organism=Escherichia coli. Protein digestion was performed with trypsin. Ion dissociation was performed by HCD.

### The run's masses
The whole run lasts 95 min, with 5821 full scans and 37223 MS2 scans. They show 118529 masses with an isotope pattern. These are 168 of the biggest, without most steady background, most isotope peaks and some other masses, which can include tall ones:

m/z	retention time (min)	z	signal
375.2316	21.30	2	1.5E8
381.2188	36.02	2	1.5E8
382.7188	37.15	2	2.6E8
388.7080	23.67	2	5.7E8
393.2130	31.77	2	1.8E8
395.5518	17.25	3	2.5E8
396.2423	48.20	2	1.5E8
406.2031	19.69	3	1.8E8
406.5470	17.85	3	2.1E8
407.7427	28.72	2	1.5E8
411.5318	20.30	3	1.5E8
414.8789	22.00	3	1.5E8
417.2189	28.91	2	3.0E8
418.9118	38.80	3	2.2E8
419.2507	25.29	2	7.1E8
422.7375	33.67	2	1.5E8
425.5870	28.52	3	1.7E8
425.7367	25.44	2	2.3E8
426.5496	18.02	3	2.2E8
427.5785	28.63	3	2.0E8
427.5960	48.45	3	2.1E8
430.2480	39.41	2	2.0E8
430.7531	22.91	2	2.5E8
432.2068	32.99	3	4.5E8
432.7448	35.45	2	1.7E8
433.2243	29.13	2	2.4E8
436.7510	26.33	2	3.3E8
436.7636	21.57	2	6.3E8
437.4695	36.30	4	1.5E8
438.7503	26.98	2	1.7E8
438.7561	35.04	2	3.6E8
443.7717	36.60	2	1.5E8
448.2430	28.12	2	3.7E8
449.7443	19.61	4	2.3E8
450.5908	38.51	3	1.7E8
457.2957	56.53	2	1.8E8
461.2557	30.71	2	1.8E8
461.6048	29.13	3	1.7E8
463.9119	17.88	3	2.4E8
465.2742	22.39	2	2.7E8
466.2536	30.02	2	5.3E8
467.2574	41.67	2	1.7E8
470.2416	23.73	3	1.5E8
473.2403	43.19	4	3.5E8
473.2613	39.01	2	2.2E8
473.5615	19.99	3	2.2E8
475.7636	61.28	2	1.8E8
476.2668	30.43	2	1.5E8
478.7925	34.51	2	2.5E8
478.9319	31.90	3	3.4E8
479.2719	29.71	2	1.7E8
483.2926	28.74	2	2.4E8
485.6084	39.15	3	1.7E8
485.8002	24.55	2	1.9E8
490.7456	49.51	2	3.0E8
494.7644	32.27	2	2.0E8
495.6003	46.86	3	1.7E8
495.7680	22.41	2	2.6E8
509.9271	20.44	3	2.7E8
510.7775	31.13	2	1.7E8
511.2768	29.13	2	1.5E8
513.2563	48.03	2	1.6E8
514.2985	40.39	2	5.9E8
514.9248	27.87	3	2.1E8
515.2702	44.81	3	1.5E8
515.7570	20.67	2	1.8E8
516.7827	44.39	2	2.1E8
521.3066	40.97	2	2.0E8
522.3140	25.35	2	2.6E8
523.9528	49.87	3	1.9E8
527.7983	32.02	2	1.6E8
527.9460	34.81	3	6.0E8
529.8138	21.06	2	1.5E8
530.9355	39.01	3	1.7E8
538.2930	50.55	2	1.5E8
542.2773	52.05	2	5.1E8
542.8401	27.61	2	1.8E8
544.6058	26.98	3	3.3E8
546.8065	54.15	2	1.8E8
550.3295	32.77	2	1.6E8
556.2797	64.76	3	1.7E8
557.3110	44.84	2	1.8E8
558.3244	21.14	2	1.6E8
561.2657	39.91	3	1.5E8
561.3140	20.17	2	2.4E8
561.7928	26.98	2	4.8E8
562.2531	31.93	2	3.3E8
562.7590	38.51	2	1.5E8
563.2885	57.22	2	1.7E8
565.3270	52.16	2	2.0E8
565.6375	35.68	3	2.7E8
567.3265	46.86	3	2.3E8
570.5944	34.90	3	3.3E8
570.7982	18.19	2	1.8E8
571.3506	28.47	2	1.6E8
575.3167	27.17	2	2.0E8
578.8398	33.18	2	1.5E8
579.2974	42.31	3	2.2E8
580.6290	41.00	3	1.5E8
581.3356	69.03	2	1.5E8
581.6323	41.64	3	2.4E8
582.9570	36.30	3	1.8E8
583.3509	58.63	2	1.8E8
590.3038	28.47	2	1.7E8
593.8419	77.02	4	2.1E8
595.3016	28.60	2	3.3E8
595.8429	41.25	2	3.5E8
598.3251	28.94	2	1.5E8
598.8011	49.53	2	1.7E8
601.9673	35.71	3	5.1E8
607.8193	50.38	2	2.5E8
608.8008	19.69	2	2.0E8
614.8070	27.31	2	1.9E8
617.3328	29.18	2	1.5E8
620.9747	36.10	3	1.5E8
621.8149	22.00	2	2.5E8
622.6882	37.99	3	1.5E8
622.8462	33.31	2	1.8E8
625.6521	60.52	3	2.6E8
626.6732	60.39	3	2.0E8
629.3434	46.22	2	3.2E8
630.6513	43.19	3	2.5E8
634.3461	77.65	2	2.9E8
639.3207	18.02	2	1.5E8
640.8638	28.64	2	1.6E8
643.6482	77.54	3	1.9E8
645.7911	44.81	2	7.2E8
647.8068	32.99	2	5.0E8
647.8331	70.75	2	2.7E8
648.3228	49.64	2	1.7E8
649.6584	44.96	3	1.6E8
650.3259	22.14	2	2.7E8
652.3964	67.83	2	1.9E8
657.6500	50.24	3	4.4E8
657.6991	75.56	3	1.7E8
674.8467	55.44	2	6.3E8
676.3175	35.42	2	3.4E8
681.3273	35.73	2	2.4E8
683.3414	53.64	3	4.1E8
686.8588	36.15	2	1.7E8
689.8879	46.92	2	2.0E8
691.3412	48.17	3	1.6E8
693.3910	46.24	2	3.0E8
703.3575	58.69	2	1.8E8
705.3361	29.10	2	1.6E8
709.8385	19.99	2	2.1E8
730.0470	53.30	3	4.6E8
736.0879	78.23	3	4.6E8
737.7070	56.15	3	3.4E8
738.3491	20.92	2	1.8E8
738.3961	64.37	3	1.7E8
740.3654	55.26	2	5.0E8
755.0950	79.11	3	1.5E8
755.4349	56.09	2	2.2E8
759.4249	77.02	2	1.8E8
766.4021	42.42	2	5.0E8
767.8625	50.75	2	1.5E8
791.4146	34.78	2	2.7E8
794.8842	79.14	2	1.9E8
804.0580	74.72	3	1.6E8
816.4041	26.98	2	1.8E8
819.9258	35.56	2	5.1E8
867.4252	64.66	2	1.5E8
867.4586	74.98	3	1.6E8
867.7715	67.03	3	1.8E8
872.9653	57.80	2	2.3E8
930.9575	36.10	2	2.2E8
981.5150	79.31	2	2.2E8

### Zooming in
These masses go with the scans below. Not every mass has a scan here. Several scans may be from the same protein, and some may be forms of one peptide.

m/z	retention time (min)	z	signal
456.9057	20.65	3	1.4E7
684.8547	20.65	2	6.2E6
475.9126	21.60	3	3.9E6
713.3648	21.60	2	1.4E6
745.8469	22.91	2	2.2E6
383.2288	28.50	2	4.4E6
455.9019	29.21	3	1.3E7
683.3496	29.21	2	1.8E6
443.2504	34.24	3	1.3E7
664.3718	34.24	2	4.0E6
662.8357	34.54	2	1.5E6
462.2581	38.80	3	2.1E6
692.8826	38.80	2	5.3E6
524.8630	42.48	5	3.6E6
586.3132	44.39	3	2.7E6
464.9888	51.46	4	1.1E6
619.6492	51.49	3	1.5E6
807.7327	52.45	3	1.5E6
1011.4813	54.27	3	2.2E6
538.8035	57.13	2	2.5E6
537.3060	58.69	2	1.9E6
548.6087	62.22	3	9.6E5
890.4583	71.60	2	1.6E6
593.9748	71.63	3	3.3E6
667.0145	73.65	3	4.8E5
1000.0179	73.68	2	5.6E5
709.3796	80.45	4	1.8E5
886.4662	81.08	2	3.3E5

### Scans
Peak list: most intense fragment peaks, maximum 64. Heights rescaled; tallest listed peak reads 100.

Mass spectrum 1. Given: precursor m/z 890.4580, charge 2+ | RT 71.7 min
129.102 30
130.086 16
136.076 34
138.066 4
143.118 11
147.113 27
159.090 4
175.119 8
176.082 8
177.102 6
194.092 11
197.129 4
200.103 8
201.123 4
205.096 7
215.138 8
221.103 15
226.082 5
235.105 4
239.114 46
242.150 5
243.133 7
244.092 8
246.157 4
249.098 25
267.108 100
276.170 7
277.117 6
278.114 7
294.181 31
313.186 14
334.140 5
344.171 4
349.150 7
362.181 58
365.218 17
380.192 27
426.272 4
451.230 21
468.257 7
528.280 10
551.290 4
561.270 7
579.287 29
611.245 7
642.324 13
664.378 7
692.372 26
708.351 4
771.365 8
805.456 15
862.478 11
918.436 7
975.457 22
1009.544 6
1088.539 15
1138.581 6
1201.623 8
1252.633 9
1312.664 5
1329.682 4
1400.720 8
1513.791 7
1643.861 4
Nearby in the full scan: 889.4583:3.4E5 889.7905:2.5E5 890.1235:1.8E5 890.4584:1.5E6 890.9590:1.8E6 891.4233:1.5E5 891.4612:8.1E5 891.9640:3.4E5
Ions assigned:
- 147.113: y1
- 294.181: y2
- 365.218: y3
- 528.280: y4
- 642.324: y5
- 771.365: y6
- 918.436: y7
- 975.457: y8
- 1088.539: y9
- 1201.623: y10
- 1329.682: y11
- 1400.720: y12
- 1513.791: y13
- 267.108: b2
- 380.192: b3
- 451.230: b4
- 579.287: b5
- 692.372: b6
- 805.456: b7
- 862.478: b8
- 1009.544: b9
- 1138.581: b10
- 1252.633: b11
- 708.351: b12^2+
- 129.102: y1-18
- 130.086: y1-17
- 276.170: y2-18
- 1312.664: y11-17
- 249.098: b2-18
- 362.181: b3-18
- 239.114: a2
- 551.290: a5
- 664.378: a6
- 177.102: internal-GF-28
- 200.103: internal-AQ
- 205.096: internal-GF
- 215.138: internal-EL-28
- 226.082: internal-EN-18
- 242.150: internal-QL
- 243.133: internal-EL
- 244.092: internal-EN
- 277.117: internal-FE
- 278.114: internal-NY
- 313.186: internal-LAQ
- 334.140: internal-GFE
- 349.150: internal-NYA
- 426.272: internal-LAQL
- 136.076: Imm-Y
Likeliest peptide: HELAQLLGFENYAFK 99%
From: Oligopeptidase A (prlC, P27298)

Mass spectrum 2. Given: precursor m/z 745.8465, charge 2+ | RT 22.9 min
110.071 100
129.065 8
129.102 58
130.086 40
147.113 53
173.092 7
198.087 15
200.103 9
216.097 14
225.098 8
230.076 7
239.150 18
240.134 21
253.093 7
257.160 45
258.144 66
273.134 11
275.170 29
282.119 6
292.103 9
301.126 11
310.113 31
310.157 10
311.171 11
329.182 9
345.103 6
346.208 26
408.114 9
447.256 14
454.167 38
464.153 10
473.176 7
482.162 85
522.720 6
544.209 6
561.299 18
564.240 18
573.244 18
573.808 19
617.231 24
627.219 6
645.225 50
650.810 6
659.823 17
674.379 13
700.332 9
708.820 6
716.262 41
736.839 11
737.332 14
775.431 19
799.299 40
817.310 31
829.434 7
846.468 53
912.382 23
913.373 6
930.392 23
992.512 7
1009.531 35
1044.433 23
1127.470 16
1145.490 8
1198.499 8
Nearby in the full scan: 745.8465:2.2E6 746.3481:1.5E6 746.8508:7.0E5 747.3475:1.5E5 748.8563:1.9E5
Ions assigned:
- 147.113: y1
- 275.170: y2
- 346.208: y3
- 447.256: y4
- 561.299: y5
- 674.379: y6
- 775.431: y7
- 846.468: y8
- 1009.531: y9
- 659.823: y12^2+
- 230.076: b2
- 345.103: b3
- 482.162: b4
- 645.225: b5
- 716.262: b6
- 817.310: b7
- 930.392: b8
- 1044.433: b9
- 522.720: b9^2+
- 1145.490: b10
- 573.244: b10^2+
- 129.102: y1-18
- 130.086: y1-17
- 257.160: y2-18
- 258.144: y2-17
- 329.182: y3-17
- 829.434: y8-17
- 992.512: y9-17
- 650.810: y12-18^2+
- 464.153: b4-18
- 627.219: b5-18
- 799.299: b7-18
- 912.382: b8-18
- 1127.470: b10-18
- 564.240: b10-18^2+
- 1198.499: b11-18
- 454.167: a4
- 617.231: a5
- 736.839: parent-18^2+
- 737.332: parent-17^2+
- 173.092: internal-AT
- 198.087: internal-NT-18
- 200.103: internal-AQ
- 216.097: internal-NT
- 225.098: internal-DH-28
- 253.093: internal-DH
- 273.134: internal-HY-28
- 301.126: internal-HY
- 310.113: internal-GDH
- 473.176: internal-GDHY
- 110.071: Imm-H
Likeliest peptide: [Carbamidomethyl]-DGDHYATLNTAQK 85%
From: Oligopeptidase A (prlC, P27298)

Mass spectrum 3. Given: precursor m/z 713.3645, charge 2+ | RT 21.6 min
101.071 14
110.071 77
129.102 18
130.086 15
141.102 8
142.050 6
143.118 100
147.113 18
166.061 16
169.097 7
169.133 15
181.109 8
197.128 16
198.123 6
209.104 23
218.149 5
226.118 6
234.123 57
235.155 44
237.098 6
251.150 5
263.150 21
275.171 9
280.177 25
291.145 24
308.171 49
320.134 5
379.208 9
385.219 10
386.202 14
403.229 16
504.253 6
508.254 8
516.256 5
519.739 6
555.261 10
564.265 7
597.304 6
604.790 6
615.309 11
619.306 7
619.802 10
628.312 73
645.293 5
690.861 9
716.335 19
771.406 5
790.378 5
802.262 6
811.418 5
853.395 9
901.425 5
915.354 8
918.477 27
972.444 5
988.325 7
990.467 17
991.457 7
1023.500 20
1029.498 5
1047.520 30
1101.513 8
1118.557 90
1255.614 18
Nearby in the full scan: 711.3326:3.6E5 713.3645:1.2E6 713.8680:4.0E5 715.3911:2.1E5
Ions assigned:
- 147.113: y1
- 218.149: y2
- 275.171: y3
- 403.229: y4
- 615.309: y6
- 771.406: y7
- 918.477: y8
- 1047.520: y9
- 1118.557: y10
- 1255.614: y11
- 628.312: y11^2+
- 308.171: b2
- 379.208: b3
- 508.254: b4
- 811.418: b6
- 1023.500: b8
- 604.790: b10^2+
- 129.102: y1-18
- 130.086: y1-17
- 385.219: y4-18
- 597.304: y6-18
- 619.306: y11-18^2+
- 619.802: y11-17^2+
- 143.118: a1
- 280.177: a2
- 181.109: internal-HA-28
- 209.104: internal-HA
- 504.253: internal-AEFR
- 516.256: internal-FRPD
- 101.071: Imm-Q
- 110.071: Imm-H
Likeliest peptide: [Carbamidomethyl]-LHAEFRPDQGAK 85%
From: Oligopeptidase A (prlC, P27298)

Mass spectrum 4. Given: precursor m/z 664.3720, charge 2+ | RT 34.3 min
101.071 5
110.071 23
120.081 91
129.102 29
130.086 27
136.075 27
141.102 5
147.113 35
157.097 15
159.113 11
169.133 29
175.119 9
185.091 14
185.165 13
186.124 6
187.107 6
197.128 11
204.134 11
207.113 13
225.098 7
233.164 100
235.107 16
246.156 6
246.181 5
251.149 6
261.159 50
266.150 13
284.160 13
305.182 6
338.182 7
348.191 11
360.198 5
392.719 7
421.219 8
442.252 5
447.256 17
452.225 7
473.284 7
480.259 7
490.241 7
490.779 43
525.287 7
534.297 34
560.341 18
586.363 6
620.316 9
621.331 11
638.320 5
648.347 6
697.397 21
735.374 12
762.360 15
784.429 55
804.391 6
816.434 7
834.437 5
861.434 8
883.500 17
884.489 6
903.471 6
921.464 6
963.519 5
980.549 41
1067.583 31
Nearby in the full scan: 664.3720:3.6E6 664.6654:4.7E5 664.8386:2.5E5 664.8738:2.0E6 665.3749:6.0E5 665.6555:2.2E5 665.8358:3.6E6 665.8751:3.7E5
Ions assigned:
- 147.113: y1
- 246.181: y2
- 447.256: y4
- 560.341: y5
- 697.397: y6
- 784.429: y7
- 392.719: y7^2+
- 883.500: y8
- 442.252: y8^2+
- 980.549: y9
- 490.779: y9^2+
- 1067.583: y10
- 534.297: y10^2+
- 261.159: b2
- 348.191: b3
- 129.102: y1-18
- 130.086: y1-17
- 963.519: y9-17
- 525.287: y10-18^2+
- 233.164: a2
- 157.097: internal-SP-28
- 159.113: internal-VS-28
- 169.133: internal-PV-28
- 185.091: internal-SP
- 187.107: internal-VS
- 197.128: internal-PV
- 207.113: internal-FS-28
- 225.098: internal-SH
- 235.107: internal-FS
- 251.149: internal-HL
- 266.150: internal-SPV-18
- 284.160: internal-SPV
- 338.182: internal-SHL
- 421.219: internal-PVSH
- 452.225: internal-SHLN
- 648.347: internal-PVSHLN
- 110.071: Imm-H
- 120.081: Imm-F
Likeliest peptide: IFSPVSHLNSVK 99%
From: Oligopeptidase A (prlC, P27298)

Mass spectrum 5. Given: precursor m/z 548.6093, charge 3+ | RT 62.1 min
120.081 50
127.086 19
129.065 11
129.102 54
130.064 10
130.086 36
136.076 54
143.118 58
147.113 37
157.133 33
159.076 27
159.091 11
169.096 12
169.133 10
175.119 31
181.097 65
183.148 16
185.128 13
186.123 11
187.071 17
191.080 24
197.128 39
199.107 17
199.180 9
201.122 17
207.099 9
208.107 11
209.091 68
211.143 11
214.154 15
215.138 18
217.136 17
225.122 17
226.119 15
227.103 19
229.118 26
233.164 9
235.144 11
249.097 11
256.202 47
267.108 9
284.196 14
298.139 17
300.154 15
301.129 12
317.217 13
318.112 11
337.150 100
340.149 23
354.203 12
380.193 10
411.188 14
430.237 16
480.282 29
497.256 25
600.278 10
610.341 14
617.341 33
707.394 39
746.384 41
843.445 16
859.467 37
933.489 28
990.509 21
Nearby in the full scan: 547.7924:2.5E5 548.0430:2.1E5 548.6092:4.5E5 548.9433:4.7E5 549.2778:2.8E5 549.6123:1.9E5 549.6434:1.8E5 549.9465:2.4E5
Ions assigned:
- 147.113: y1
- 317.217: y3
- 480.282: y4
- 617.341: y5
- 746.384: y6
- 859.467: y7
- 430.237: y7^2+
- 990.509: y8
- 227.103: b2
- 129.102: y1-18
- 130.086: y1-17
- 209.091: b2-18
- 337.150: b3-18
- 199.107: a2
- 300.154: internal-LDA
- 318.112: internal-DAM
- 380.193: internal-LEH
- 136.076: Imm-Y
Likeliest peptide: EPQLDAMLEHYGIK 99%
From: Oligopeptidase A (prlC, P27298)

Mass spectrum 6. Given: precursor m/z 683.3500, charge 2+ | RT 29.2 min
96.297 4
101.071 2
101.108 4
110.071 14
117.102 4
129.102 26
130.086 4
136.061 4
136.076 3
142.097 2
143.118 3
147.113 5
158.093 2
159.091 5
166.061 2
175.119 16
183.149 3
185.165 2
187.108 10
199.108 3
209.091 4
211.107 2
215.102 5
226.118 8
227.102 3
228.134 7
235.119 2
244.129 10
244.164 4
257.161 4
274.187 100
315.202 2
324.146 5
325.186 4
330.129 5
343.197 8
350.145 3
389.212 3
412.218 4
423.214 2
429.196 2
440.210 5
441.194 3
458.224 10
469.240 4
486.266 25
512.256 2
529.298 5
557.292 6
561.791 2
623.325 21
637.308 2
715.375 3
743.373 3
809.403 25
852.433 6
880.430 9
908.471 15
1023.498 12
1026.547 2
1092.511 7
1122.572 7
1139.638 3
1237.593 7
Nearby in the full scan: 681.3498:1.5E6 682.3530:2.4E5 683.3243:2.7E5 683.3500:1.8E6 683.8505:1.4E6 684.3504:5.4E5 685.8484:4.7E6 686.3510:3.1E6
Ions assigned:
- 175.119: y1
- 274.187: y2
- 389.212: y3
- 486.266: y4
- 623.325: y5
- 809.403: y6
- 908.471: y7
- 1023.498: y8
- 512.256: y8^2+
- 1122.572: y9
- 561.791: y9^2+
- 1237.593: y10
- 244.129: b2
- 343.197: b3
- 458.224: b4
- 557.292: b5
- 743.373: b6
- 880.430: b7
- 1092.511: b9
- 158.093: y1-17
- 257.161: y2-17
- 469.240: y4-17
- 226.118: b2-18
- 227.102: b2-17
- 325.186: b3-18
- 440.210: b4-18
- 441.194: b4-17
- 101.108: a1
- 315.202: a3
- 529.298: a5
- 715.375: a6
- 852.433: a7
- 187.108: internal-DV-28
- 215.102: internal-DV
- 235.119: internal-HP
- 324.146: internal-WH
- 330.129: internal-DVD
- 350.145: internal-HPD
- 423.214: internal-VWH
- 429.196: internal-DVDV
- 110.071: Imm-H
- 159.091: Imm-W
Likeliest peptide: KDVDVWHPDVR 99%
From: Oligopeptidase A (prlC, P27298)

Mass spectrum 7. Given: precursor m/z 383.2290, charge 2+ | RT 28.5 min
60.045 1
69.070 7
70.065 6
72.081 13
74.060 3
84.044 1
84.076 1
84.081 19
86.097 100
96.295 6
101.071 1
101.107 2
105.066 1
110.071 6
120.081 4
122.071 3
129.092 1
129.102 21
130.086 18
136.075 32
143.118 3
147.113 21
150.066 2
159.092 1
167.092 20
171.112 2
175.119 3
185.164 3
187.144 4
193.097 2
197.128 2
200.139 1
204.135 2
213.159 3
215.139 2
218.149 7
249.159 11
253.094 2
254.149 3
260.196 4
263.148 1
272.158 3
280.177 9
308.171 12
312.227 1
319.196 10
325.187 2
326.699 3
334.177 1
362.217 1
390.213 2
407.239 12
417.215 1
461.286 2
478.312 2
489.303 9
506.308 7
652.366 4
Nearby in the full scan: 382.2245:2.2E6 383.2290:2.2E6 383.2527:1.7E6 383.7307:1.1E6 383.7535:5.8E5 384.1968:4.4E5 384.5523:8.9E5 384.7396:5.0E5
Ions assigned:
- 147.113: y1
- 218.149: y2
- 319.196: y3
- 489.303: y5
- 652.366: y6
- 334.177: b3
- 129.102: y1-18
- 130.086: y1-17
- 200.139: y2-18
- 249.159: a2
- 143.118: internal-GI-28
- 171.112: internal-GI
- 187.144: internal-IT-28
- 197.128: internal-IT-18
- 215.139: internal-IT
- 254.149: internal-GIT-18
- 272.158: internal-GIT
- 74.060: Imm-T
- 84.081: Imm-K-17
- 86.097: Imm-L/I
- 101.107: Imm-K
- 136.075: Imm-Y
Likeliest peptide: IYGITAK 99%
From: Oligopeptidase A (prlC, P27298)

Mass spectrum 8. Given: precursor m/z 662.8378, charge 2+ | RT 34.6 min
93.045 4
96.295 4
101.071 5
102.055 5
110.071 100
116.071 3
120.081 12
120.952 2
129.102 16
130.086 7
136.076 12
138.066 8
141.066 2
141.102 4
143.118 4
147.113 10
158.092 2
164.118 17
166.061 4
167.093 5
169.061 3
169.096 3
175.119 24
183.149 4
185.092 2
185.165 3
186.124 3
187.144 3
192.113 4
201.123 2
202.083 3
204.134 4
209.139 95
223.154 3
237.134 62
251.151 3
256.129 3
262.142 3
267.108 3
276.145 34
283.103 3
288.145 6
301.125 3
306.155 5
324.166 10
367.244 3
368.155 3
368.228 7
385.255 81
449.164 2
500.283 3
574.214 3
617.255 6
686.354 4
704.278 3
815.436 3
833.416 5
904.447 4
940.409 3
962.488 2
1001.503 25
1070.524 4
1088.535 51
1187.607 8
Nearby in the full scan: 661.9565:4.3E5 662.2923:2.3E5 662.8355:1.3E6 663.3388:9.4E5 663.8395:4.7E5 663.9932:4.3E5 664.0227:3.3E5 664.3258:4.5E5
Ions assigned:
- 175.119: y1
- 385.255: y3
- 500.283: y4
- 833.416: y7
- 904.447: y8
- 1001.503: y9
- 1088.535: y10
- 1187.607: y11
- 237.134: b2
- 324.166: b3
- 940.409: b9
- 158.092: y1-17
- 367.244: y3-18
- 368.228: y3-17
- 1070.524: y10-18
- 306.155: b3-18
- 209.139: a2
- 141.102: internal-PA-28
- 169.096: internal-PA
- 185.092: internal-SP
- 256.129: internal-SPA
- 449.164: internal-FGED
- 617.255: internal-PAFGED
- 102.055: Imm-E
- 110.071: Imm-H
- 120.081: Imm-F
Likeliest peptide: HVSPAFGEDPLR 99%
From: Multifunctional CCA protein (cca, Q8XBL4)

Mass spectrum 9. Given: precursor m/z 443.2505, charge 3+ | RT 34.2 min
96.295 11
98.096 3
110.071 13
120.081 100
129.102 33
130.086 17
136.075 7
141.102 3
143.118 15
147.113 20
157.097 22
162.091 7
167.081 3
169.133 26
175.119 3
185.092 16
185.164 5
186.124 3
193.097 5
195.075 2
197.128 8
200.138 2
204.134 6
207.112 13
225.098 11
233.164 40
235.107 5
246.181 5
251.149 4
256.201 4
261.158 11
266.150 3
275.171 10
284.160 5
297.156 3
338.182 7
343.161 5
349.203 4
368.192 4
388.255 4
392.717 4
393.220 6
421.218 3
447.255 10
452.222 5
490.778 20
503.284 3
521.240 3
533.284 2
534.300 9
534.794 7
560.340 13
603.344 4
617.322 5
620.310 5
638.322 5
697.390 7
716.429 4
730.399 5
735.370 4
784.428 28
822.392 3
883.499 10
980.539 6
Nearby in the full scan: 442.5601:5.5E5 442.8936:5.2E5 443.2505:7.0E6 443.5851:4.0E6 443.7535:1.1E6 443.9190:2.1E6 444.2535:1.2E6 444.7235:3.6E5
The same neutral mass as scan 4, at another charge and at about the same time. Shared peaks include scan 4's y5, y6, y7, y7^2+, y8, y9, y9^2+ and y10^2+.
Ions assigned:
- 147.113: y1
- 246.181: y2
- 447.255: y4
- 560.340: y5
- 697.390: y6
- 349.203: y6^2+
- 784.428: y7
- 392.717: y7^2+
- 883.499: y8
- 980.539: y9
- 490.778: y9^2+
- 534.300: y10^2+
- 261.158: b2
- 129.102: y1-18
- 130.086: y1-17
- 233.164: a2
- 157.097: internal-SP-28
- 167.081: internal-SP-18
- 169.133: internal-PV-28
- 185.092: internal-SP
- 197.128: internal-PV
- 207.112: internal-FS-28
- 225.098: internal-SH
- 235.107: internal-FS
- 251.149: internal-HL
- 266.150: internal-SPV-18
- 284.160: internal-SPV
- 338.182: internal-SHL
- 421.218: internal-PVSH
- 452.222: internal-SHLN
- 110.071: Imm-H
- 120.081: Imm-F
Likeliest peptide: IFSPVSHLNSVK 99%
From: Oligopeptidase A (prlC, P27298)

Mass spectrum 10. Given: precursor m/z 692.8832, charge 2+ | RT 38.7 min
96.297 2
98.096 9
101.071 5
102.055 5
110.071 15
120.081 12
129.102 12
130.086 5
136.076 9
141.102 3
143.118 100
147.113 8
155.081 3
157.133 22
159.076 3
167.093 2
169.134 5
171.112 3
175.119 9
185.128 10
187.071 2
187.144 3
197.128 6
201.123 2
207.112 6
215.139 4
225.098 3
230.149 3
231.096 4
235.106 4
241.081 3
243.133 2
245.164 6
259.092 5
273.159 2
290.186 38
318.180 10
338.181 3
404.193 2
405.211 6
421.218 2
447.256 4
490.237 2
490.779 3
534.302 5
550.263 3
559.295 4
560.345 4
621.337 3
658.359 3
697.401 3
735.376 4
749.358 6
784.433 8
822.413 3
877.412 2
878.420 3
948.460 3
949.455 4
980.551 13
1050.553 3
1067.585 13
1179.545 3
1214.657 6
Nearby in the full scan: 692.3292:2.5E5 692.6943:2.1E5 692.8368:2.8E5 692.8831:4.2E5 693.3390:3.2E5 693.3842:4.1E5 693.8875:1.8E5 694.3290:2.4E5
Relative to scan 9, the neutral mass is about 57.02 Da heavier. Shared peaks include scan 9's y1, y4, y5, y6, y7, y9, y9^2+ and y10^2+. Moved by the same mass: scan 9's b2 to 318.180.
Ions assigned:
- 147.113: y1
- 447.256: y4
- 560.345: y5
- 697.401: y6
- 784.433: y7
- 980.551: y9
- 490.779: y9^2+
- 1067.585: y10
- 534.302: y10^2+
- 1214.657: y11
- 171.112: b1
- 318.180: b2
- 405.211: b3
- 129.102: y1-18
- 130.086: y1-17
- 1050.553: y10-17
- 143.118: a1
- 290.186: a2
- 169.134: internal-PV-28
- 197.128: internal-PV
- 207.112: internal-FS-28
- 225.098: internal-SH
- 235.106: internal-FS
- 338.181: internal-SHL
- 421.218: internal-PVSH
- 110.071: Imm-H
- 120.081: Imm-F
Likeliest peptide: [Carbamidomethyl]-IFSPVSHLNSVK 90%
From: Oligopeptidase A (prlC, P27298)

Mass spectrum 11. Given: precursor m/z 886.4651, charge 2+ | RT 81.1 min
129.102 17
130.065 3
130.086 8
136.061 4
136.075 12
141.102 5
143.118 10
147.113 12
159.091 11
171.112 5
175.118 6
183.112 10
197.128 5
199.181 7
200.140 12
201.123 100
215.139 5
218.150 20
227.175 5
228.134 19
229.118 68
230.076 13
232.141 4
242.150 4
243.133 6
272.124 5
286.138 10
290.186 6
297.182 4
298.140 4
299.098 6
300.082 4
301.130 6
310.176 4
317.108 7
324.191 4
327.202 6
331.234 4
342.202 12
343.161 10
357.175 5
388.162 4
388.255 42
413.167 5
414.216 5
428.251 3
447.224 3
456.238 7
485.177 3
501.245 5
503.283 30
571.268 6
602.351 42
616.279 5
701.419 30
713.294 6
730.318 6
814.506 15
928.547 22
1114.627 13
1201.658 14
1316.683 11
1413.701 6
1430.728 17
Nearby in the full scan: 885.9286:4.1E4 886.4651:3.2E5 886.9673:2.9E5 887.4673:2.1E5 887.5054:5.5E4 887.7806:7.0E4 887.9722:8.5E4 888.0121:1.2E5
Ions assigned:
- 147.113: y1
- 218.150: y2
- 331.234: y3
- 388.255: y4
- 503.283: y5
- 602.351: y6
- 701.419: y7
- 814.506: y8
- 928.547: y9
- 1114.627: y10
- 1201.658: y11
- 1316.683: y12
- 1430.728: y13
- 229.118: b2
- 342.202: b3
- 571.268: b5
- 129.102: y1-18
- 130.086: y1-17
- 200.140: y2-18
- 1413.701: y13-17
- 324.191: b3-18
- 201.123: a2
- 143.118: internal-GL-28
- 171.112: internal-GL
- 199.181: internal-LI-28
- 227.175: internal-LI
- 228.134: internal-IN
- 230.076: internal-ND
- 242.150: internal-GLA
- 272.124: internal-VDG
- 286.138: internal-DGL
- 299.098: internal-NDS-18
- 301.130: internal-WN
- 317.108: internal-NDS
- 327.202: internal-NLV
- 343.161: internal-IND
- 357.175: internal-DGLA
- 388.162: internal-SWN
- 414.216: internal-WNL
- 501.245: internal-SWNL
- 159.091: Imm-W
Likeliest peptide: DLINDSWNLVVDGLAK 99%
From: Uncharacterized protein YbdF (ybdF, P0AAT3)

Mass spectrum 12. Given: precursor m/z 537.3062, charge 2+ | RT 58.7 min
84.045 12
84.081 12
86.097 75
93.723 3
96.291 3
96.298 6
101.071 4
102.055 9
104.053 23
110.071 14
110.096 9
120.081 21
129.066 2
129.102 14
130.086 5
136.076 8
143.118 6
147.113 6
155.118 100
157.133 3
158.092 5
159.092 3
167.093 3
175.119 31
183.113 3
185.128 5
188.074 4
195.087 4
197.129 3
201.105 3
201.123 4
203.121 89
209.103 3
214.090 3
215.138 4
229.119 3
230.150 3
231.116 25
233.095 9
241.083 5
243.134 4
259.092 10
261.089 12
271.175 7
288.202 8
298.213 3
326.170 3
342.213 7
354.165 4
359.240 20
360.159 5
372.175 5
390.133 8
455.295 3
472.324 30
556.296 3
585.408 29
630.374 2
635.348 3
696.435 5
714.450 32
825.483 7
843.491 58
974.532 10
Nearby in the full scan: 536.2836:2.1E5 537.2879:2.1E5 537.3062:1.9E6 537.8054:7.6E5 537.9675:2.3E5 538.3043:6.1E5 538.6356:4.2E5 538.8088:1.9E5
Ions assigned:
- 175.119: y1
- 288.202: y2
- 359.240: y3
- 472.324: y4
- 585.408: y5
- 714.450: y6
- 843.491: y7
- 974.532: y8
- 231.116: b2
- 360.159: b3
- 158.092: y1-17
- 271.175: y2-17
- 342.213: y3-17
- 455.295: y4-17
- 696.435: y6-18
- 825.483: y7-18
- 203.121: a2
- 157.133: internal-LA-28
- 185.128: internal-LA
- 215.138: internal-EI-28
- 233.095: internal-ME-28
- 241.083: internal-EE-18
- 243.134: internal-EI
- 259.092: internal-EE
- 261.089: internal-ME
- 298.213: internal-ILA
- 354.165: internal-EEI-18
- 372.175: internal-EEI
- 390.133: internal-MEE
- 84.045: Imm-E-18
- 86.097: Imm-L/I
- 102.055: Imm-E
- 104.053: Imm-M
Likeliest peptide: VMEEILALR 99%
From: Oligopeptidase A (prlC, P27298)

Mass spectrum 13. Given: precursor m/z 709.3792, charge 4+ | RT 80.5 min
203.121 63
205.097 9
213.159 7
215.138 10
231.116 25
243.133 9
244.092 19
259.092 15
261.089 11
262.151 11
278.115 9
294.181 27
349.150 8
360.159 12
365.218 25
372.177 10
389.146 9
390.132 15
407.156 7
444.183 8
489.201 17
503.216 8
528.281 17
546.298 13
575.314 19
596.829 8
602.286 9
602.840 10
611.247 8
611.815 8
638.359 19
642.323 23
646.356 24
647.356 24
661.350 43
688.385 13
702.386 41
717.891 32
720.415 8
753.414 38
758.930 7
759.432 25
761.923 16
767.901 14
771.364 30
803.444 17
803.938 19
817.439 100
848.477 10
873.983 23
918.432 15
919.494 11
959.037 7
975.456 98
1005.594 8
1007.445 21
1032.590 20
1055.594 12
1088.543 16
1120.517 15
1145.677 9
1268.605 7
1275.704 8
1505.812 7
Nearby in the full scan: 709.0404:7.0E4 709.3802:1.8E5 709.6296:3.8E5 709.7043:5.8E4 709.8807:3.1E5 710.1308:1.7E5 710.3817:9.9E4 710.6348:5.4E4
Compared with scan 1, the neutral mass is about 1054.59 Da heavier. Recurring here: that scan's y2, y3, y4, y5, y6, y7, y8 and y9. Moved by the same mass: that scan's b4 to 1505.812 (b13 here).
Ions assigned:
- 294.181: y2
- 365.218: y3
- 528.281: y4
- 642.323: y5
- 771.364: y6
- 918.432: y7
- 975.456: y8
- 1088.543: y9
- 231.116: b2
- 360.159: b3
- 489.201: b4
- 602.286: b5
- 1055.594: b9
- 596.829: b10^2+
- 661.350: b11^2+
- 717.891: b12^2+
- 1505.812: b13
- 753.414: b13^2+
- 817.439: b14^2+
- 873.983: b15^2+
- 959.037: b17^2+
- 203.121: a2
- 205.097: internal-GF
- 215.138: internal-EI-28
- 243.133: internal-EI
- 244.092: internal-EN
- 259.092: internal-EE
- 261.089: internal-ME
- 278.115: internal-NY
- 349.150: internal-NYA
- 372.177: internal-EEI
- 389.146: internal-ENY-18
- 390.132: internal-MEE
- 407.156: internal-ENY
- 503.216: internal-MEEI
Likeliest peptide: VMEEILALRHELAQLLGFENYAFK 99%
From: Oligopeptidase A (prlC, P27298)

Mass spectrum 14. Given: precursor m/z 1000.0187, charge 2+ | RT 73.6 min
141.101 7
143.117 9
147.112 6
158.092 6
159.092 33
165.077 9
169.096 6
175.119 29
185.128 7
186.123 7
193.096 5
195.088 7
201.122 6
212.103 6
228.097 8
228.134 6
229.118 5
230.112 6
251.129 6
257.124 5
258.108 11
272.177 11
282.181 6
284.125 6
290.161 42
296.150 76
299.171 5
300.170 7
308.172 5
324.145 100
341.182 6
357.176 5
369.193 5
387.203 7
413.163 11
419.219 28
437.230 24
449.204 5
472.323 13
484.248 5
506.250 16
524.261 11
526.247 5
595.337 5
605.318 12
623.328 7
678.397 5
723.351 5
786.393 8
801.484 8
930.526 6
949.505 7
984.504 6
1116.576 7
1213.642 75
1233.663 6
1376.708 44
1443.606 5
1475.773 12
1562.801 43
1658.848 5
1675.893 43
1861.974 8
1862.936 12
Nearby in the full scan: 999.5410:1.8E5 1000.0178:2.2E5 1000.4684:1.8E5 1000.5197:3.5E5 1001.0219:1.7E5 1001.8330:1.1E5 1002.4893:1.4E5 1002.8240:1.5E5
Ions assigned:
- 175.119: y1
- 472.323: y4
- 801.484: y7
- 930.526: y8
- 1213.642: y11
- 1376.708: y12
- 1475.773: y13
- 1562.801: y14
- 1675.893: y15
- 1861.974: y16
- 324.145: b2
- 437.230: b3
- 524.261: b4
- 623.328: b5
- 786.393: b6
- 158.092: y1-17
- 1658.848: y15-17
- 419.219: b3-18
- 506.250: b4-18
- 605.318: b5-18
- 296.150: a2
- 595.337: a5
- 185.128: internal-AL
- 201.122: internal-IS
- 272.177: internal-WI-28
- 284.125: internal-PGE
- 300.170: internal-WI
- 369.193: internal-WIS-18
- 387.203: internal-WIS
- 413.163: internal-PGEE
- 526.247: internal-PGEEI
- 159.092: Imm-W
Likeliest peptide: HWISVYPGEEISEALLR 99%
From: Uncharacterized protein YbdF (ybdF, P0AAT3)

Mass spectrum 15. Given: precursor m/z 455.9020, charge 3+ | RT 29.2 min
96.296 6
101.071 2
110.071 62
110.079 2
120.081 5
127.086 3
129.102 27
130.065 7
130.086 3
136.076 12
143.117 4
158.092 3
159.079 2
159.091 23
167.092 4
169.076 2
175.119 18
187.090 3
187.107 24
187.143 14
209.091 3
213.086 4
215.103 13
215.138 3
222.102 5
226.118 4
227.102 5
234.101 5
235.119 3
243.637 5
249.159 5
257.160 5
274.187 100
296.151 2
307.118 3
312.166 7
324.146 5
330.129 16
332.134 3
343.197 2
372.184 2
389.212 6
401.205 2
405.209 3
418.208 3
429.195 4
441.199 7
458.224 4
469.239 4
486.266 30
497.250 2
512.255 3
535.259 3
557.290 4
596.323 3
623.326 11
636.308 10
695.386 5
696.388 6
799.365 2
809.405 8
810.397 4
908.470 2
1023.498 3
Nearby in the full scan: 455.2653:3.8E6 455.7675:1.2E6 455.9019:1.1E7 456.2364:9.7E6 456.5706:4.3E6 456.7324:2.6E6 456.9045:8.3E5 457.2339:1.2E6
The same neutral mass as scan 6, at another charge and at about the same time. The peaks in common include that scan's y2, y3, y4, y5, y6, y7, y8 and y8^2+.
Ions assigned:
- 175.119: y1
- 274.187: y2
- 389.212: y3
- 486.266: y4
- 243.637: y4^2+
- 623.326: y5
- 312.166: y5^2+
- 809.405: y6
- 405.209: y6^2+
- 908.470: y7
- 1023.498: y8
- 512.255: y8^2+
- 343.197: b3
- 458.224: b4
- 557.290: b5
- 158.092: y1-17
- 257.160: y2-17
- 469.239: y4-17
- 226.118: b2-18
- 227.102: b2-17
- 441.199: b4-17
- 187.107: internal-DV-28
- 213.086: internal-PD
- 215.103: internal-DV
- 235.119: internal-HP
- 296.151: internal-WH-28
- 324.146: internal-WH
- 330.129: internal-DVD
- 429.195: internal-DVDV
- 110.071: Imm-H
- 159.091: Imm-W
Likeliest peptide: KDVDVWHPDVR 99%
From: Oligopeptidase A (prlC, P27298)

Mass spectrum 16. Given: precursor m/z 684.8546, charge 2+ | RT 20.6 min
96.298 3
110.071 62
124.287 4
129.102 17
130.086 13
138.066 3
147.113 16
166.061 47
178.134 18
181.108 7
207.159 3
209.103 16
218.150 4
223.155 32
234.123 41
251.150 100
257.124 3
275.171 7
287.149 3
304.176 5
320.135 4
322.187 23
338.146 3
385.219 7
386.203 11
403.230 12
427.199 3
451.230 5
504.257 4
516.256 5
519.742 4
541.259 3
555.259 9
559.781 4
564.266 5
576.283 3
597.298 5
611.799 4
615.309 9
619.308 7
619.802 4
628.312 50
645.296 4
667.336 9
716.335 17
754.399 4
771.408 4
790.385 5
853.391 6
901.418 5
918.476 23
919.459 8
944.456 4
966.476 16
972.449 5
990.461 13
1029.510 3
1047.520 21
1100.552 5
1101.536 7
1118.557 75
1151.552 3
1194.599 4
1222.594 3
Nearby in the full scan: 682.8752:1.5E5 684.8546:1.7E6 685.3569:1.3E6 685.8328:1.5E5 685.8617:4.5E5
Against scan 3, this peptide measures about 57.02 Da lighter. The peaks in common include scan 3's y3, y4, y6, y7, y8, y9, y10 and y11^2+. Moved by the same mass: that scan's b2 to 251.150, b3 to 322.187, b4 to 451.230, b6 to 754.399, b8 to 966.476.
Ions assigned:
- 147.113: y1
- 218.150: y2
- 275.171: y3
- 403.230: y4
- 615.309: y6
- 771.408: y7
- 918.476: y8
- 1047.520: y9
- 1118.557: y10
- 559.781: y10^2+
- 628.312: y11^2+
- 251.150: b2
- 322.187: b3
- 451.230: b4
- 754.399: b6
- 966.476: b8
- 1151.552: b10
- 576.283: b10^2+
- 1222.594: b11
- 611.799: b11^2+
- 129.102: y1-18
- 130.086: y1-17
- 385.219: y4-18
- 597.298: y6-18
- 1029.510: y9-18
- 1100.552: y10-18
- 1101.536: y10-17
- 619.308: y11-18^2+
- 619.802: y11-17^2+
- 304.176: b3-18
- 223.155: a2
- 1194.599: a11
- 181.108: internal-HA-28
- 209.103: internal-HA
- 257.124: internal-QGA
- 320.135: internal-HAE-18
- 338.146: internal-HAE
- 504.257: internal-AEFR
- 516.256: internal-FRPD
- 110.071: Imm-H
Likeliest peptide: LHAEFRPDQGAK 99%
From: Oligopeptidase A (prlC, P27298)

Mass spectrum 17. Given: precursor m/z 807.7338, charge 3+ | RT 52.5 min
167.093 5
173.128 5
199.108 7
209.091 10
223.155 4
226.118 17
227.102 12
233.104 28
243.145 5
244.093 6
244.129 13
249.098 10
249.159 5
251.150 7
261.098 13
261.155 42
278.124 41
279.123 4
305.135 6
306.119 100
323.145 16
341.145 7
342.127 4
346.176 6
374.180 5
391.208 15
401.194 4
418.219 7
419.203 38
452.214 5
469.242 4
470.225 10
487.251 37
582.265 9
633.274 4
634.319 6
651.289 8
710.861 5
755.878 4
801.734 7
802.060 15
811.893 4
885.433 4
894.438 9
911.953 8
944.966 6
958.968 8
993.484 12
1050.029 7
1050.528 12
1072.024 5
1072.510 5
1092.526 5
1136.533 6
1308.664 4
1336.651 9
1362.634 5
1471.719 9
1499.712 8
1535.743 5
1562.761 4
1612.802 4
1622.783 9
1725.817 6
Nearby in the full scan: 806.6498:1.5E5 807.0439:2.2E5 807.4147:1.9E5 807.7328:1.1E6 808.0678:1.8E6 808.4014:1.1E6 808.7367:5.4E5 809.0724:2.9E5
Ions assigned:
- 261.155: y2
- 487.251: y4
- 244.129: y4^2+
- 634.319: y5
- 894.438: y7
- 1050.528: y8
- 710.861: y11^2+
- 1535.743: y12
- 1622.783: y13
- 811.893: y13^2+
- 911.953: y15^2+
- 993.484: y16^2+
- 1050.029: y17^2+
- 323.145: b2
- 243.145: y2-18
- 469.242: y4-18
- 470.225: y4-17
- 305.135: b2-18
- 306.119: b2-17
- 418.219: b3-18
- 419.203: b3-17
- 582.265: b4-17
- 391.208: b6-18^2+
- 885.433: b14-18^2+
- 958.968: b15-18^2+
- 1072.024: b17-18^2+
- 1072.510: b17-17^2+
- 801.734: parent-18^3+
- 802.060: parent-17^3+
- 199.108: internal-PE-28
- 209.091: internal-PE-18
- 227.102: internal-PE
- 244.093: internal-EN
- 341.145: internal-PEN
Likeliest peptide: QH[Carbamidomethyl]LYSISDEQLRPYFPENK 65%
From: Oligopeptidase A (prlC, P27298), if the peptide is right

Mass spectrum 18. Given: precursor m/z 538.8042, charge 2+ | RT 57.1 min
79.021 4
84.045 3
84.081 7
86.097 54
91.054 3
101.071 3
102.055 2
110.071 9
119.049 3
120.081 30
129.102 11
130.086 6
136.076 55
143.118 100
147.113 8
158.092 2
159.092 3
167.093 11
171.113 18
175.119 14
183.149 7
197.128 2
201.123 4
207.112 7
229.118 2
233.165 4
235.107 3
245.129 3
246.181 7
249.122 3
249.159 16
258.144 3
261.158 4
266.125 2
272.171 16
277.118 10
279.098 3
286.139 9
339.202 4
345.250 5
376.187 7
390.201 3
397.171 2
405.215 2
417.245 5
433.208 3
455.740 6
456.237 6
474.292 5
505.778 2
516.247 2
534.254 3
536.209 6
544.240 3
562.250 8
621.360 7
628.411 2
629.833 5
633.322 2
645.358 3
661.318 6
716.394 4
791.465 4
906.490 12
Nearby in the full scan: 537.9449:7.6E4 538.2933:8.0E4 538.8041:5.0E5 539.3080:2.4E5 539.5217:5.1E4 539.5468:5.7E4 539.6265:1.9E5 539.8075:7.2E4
Ions assigned:
- 147.113: y1
- 246.181: y2
- 345.250: y3
- 474.292: y4
- 621.360: y5
- 791.465: y7
- 906.490: y8
- 171.113: b2
- 286.139: b3
- 129.102: y1-18
- 130.086: y1-17
- 143.118: a2
- 258.144: a3
- 201.123: internal-EV-28
- 229.118: internal-EV
- 233.165: internal-LF-28
- 249.122: internal-FE-28
- 261.158: internal-LF
- 277.118: internal-FE
- 376.187: internal-FEV
- 390.201: internal-LFE
- 433.208: internal-N[Deamidated]GLF
- 84.045: Imm-E-18
- 84.081: Imm-K-17
- 86.097: Imm-L/I
- 102.055: Imm-E
- 120.081: Imm-F
Likeliest peptide: AVN[Deamidated]GLFEVVK 99%
From: Oligopeptidase A (prlC, P27298)

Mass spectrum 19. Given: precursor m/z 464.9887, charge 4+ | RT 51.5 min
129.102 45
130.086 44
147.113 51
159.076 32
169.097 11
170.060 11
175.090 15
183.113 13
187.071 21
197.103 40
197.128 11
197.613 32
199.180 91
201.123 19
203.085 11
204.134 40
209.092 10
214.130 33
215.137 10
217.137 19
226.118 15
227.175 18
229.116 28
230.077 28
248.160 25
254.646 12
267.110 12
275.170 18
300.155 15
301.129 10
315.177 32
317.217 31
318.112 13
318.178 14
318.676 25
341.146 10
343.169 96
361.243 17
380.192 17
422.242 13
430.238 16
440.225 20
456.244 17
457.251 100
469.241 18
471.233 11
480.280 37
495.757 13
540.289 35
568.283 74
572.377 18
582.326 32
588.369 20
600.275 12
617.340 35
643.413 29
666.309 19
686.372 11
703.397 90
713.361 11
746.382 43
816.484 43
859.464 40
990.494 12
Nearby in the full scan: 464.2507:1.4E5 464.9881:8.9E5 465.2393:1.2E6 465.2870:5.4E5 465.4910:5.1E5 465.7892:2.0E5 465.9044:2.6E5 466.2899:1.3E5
Compared with scan 5, the neutral mass is about 213.12 Da heavier. Shared peaks include that scan's y1, y3, y4, y5, y6, y7 and y7^2+. Shifted by that mass: scan 5's b2 to 440.225 (b4 here).
Ions assigned:
- 147.113: y1
- 317.217: y3
- 480.280: y4
- 617.340: y5
- 746.382: y6
- 859.464: y7
- 430.238: y7^2+
- 495.757: y8^2+
- 214.130: b2
- 343.169: b3
- 440.225: b4
- 568.283: b5
- 129.102: y1-18
- 130.086: y1-17
- 197.103: b2-17
- 315.177: a3
- 540.289: a5
- 300.155: internal-LDA
- 318.112: internal-DAM
- 380.192: internal-LEH
- 471.233: internal-HYGI
Likeliest peptide: GREPQLDAMLEHYGIK 99%
From: Oligopeptidase A (prlC, P27298)
Likely also present: KPQDLFDEFAGK (3+), giving y2 204.134, y3 275.170, y4 422.242, b4 469.241, b5 582.326, y6 666.309

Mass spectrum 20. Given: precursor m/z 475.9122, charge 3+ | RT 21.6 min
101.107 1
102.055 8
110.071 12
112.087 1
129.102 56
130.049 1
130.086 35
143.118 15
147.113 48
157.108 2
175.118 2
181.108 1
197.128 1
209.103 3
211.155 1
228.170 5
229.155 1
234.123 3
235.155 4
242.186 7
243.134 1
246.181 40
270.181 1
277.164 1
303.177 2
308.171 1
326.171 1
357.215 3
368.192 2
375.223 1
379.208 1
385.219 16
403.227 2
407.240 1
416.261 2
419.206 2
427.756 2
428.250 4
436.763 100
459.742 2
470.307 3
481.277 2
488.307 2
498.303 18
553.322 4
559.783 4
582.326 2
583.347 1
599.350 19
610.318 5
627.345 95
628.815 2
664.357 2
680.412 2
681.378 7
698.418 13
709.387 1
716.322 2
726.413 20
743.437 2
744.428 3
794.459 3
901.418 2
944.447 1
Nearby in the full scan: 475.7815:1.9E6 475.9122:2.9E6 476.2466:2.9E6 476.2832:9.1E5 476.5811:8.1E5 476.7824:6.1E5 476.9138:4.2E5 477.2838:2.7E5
Ions assigned:
- 147.113: y1
- 403.227: y4
- 459.742: y8^2+
- 559.783: y10^2+
- 308.171: b2
- 379.208: b3
- 129.102: y1-18
- 130.086: y1-17
- 385.219: y4-18
- 143.118: a1
- 101.107: Imm-K
- 102.055: Imm-E
- 110.071: Imm-H
- 112.087: Imm-R-17
Likeliest peptide: [Carbamidomethyl]-LHAEFRPDQGAK 35%
From: Oligopeptidase A (prlC, P27298), if the peptide is right

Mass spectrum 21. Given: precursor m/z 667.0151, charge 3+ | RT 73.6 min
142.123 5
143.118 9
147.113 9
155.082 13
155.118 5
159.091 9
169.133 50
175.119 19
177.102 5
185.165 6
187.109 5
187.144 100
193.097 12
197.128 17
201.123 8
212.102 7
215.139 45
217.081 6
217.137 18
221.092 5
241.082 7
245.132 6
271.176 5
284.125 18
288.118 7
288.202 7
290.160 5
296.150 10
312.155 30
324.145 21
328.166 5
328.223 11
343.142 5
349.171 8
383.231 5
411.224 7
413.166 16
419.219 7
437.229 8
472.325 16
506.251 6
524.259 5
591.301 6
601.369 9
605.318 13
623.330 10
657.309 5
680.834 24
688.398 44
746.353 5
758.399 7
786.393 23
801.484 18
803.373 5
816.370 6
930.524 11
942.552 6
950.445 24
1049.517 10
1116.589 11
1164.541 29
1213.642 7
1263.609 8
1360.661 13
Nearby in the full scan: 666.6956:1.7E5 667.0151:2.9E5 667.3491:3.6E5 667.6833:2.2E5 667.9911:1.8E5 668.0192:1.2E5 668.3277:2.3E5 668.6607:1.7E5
The same neutral mass as scan 14, in a different charge state and at about the same time. Shared peaks include that scan's b4, b5, b6, y1, y4, y7, y8 and y11.
Ions assigned:
- 175.119: y1
- 288.202: y2
- 472.325: y4
- 601.369: y5
- 688.398: y6
- 801.484: y7
- 930.524: y8
- 1116.589: y10
- 1213.642: y11
- 324.145: b2
- 437.229: b3
- 524.259: b4
- 623.330: b5
- 786.393: b6
- 271.176: y2-17
- 419.219: b3-18
- 506.251: b4-18
- 605.318: b5-18
- 296.150: a2
- 758.399: a6
- 284.125: internal-PGE
- 288.118: internal-SEA
- 413.166: internal-PGEE
- 159.091: Imm-W
Likeliest peptide: HWISVYPGEEISEALLR 99%
From: Uncharacterized protein YbdF (ybdF, P0AAT3)

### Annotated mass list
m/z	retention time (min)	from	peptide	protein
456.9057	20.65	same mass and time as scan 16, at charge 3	LHAEFRPDQGAK	prlC
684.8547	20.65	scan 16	LHAEFRPDQGAK	prlC
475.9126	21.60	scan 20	[Carbamidomethyl]-LHAEFRPDQGAK (only a guess)	prlC, if the peptide is right
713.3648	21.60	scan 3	[Carbamidomethyl]-LHAEFRPDQGAK	prlC
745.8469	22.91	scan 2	[Carbamidomethyl]-DGDHYATLNTAQK	prlC
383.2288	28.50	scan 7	IYGITAK	prlC
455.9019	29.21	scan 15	KDVDVWHPDVR	prlC
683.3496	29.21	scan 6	KDVDVWHPDVR	prlC
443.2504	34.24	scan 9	IFSPVSHLNSVK	prlC
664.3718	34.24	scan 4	IFSPVSHLNSVK	prlC
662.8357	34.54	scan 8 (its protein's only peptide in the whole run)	HVSPAFGEDPLR	cca (rests on one peptide)
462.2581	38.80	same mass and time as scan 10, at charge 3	[Carbamidomethyl]-IFSPVSHLNSVK	prlC
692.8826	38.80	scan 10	[Carbamidomethyl]-IFSPVSHLNSVK	prlC
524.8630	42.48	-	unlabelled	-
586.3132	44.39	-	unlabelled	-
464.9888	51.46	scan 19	GREPQLDAMLEHYGIK	prlC
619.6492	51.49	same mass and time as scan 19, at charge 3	GREPQLDAMLEHYGIK	prlC
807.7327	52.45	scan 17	QH[Carbamidomethyl]LYSISDEQLRPYFPENK (uncertain)	prlC, if the peptide is right
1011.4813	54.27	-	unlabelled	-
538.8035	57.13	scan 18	AVN[Deamidated]GLFEVVK	prlC
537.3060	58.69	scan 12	VMEEILALR	prlC
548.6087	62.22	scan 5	EPQLDAMLEHYGIK	prlC
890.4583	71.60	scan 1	HELAQLLGFENYAFK	prlC
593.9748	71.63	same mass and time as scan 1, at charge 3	HELAQLLGFENYAFK	prlC
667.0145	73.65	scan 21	HWISVYPGEEISEALLR	ybdF
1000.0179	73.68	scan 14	HWISVYPGEEISEALLR	ybdF
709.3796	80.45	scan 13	VMEEILALRHELAQLLGFENYAFK	prlC
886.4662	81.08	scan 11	DLINDSWNLVVDGLAK	ybdF

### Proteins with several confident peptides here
- Scans 1, 2, 3, 4, 5, 6, 7, 9, 10, 12, 13, 15, 16, 18 and 19: 11 peptides of Oligopeptidase A (prlC, P27298). These scans cover residues 66-77, 115-127, 258-281, 362-371, 373-379, 382-392, 561-572 and 664-679 of its 680 residues. Scans 17 and 20 may belong here too.
- Scans 11, 14 and 21: 2 peptides of Uncharacterized protein YbdF (ybdF, P0AAT3). These scans cover residues 81-113 of its 122 residues.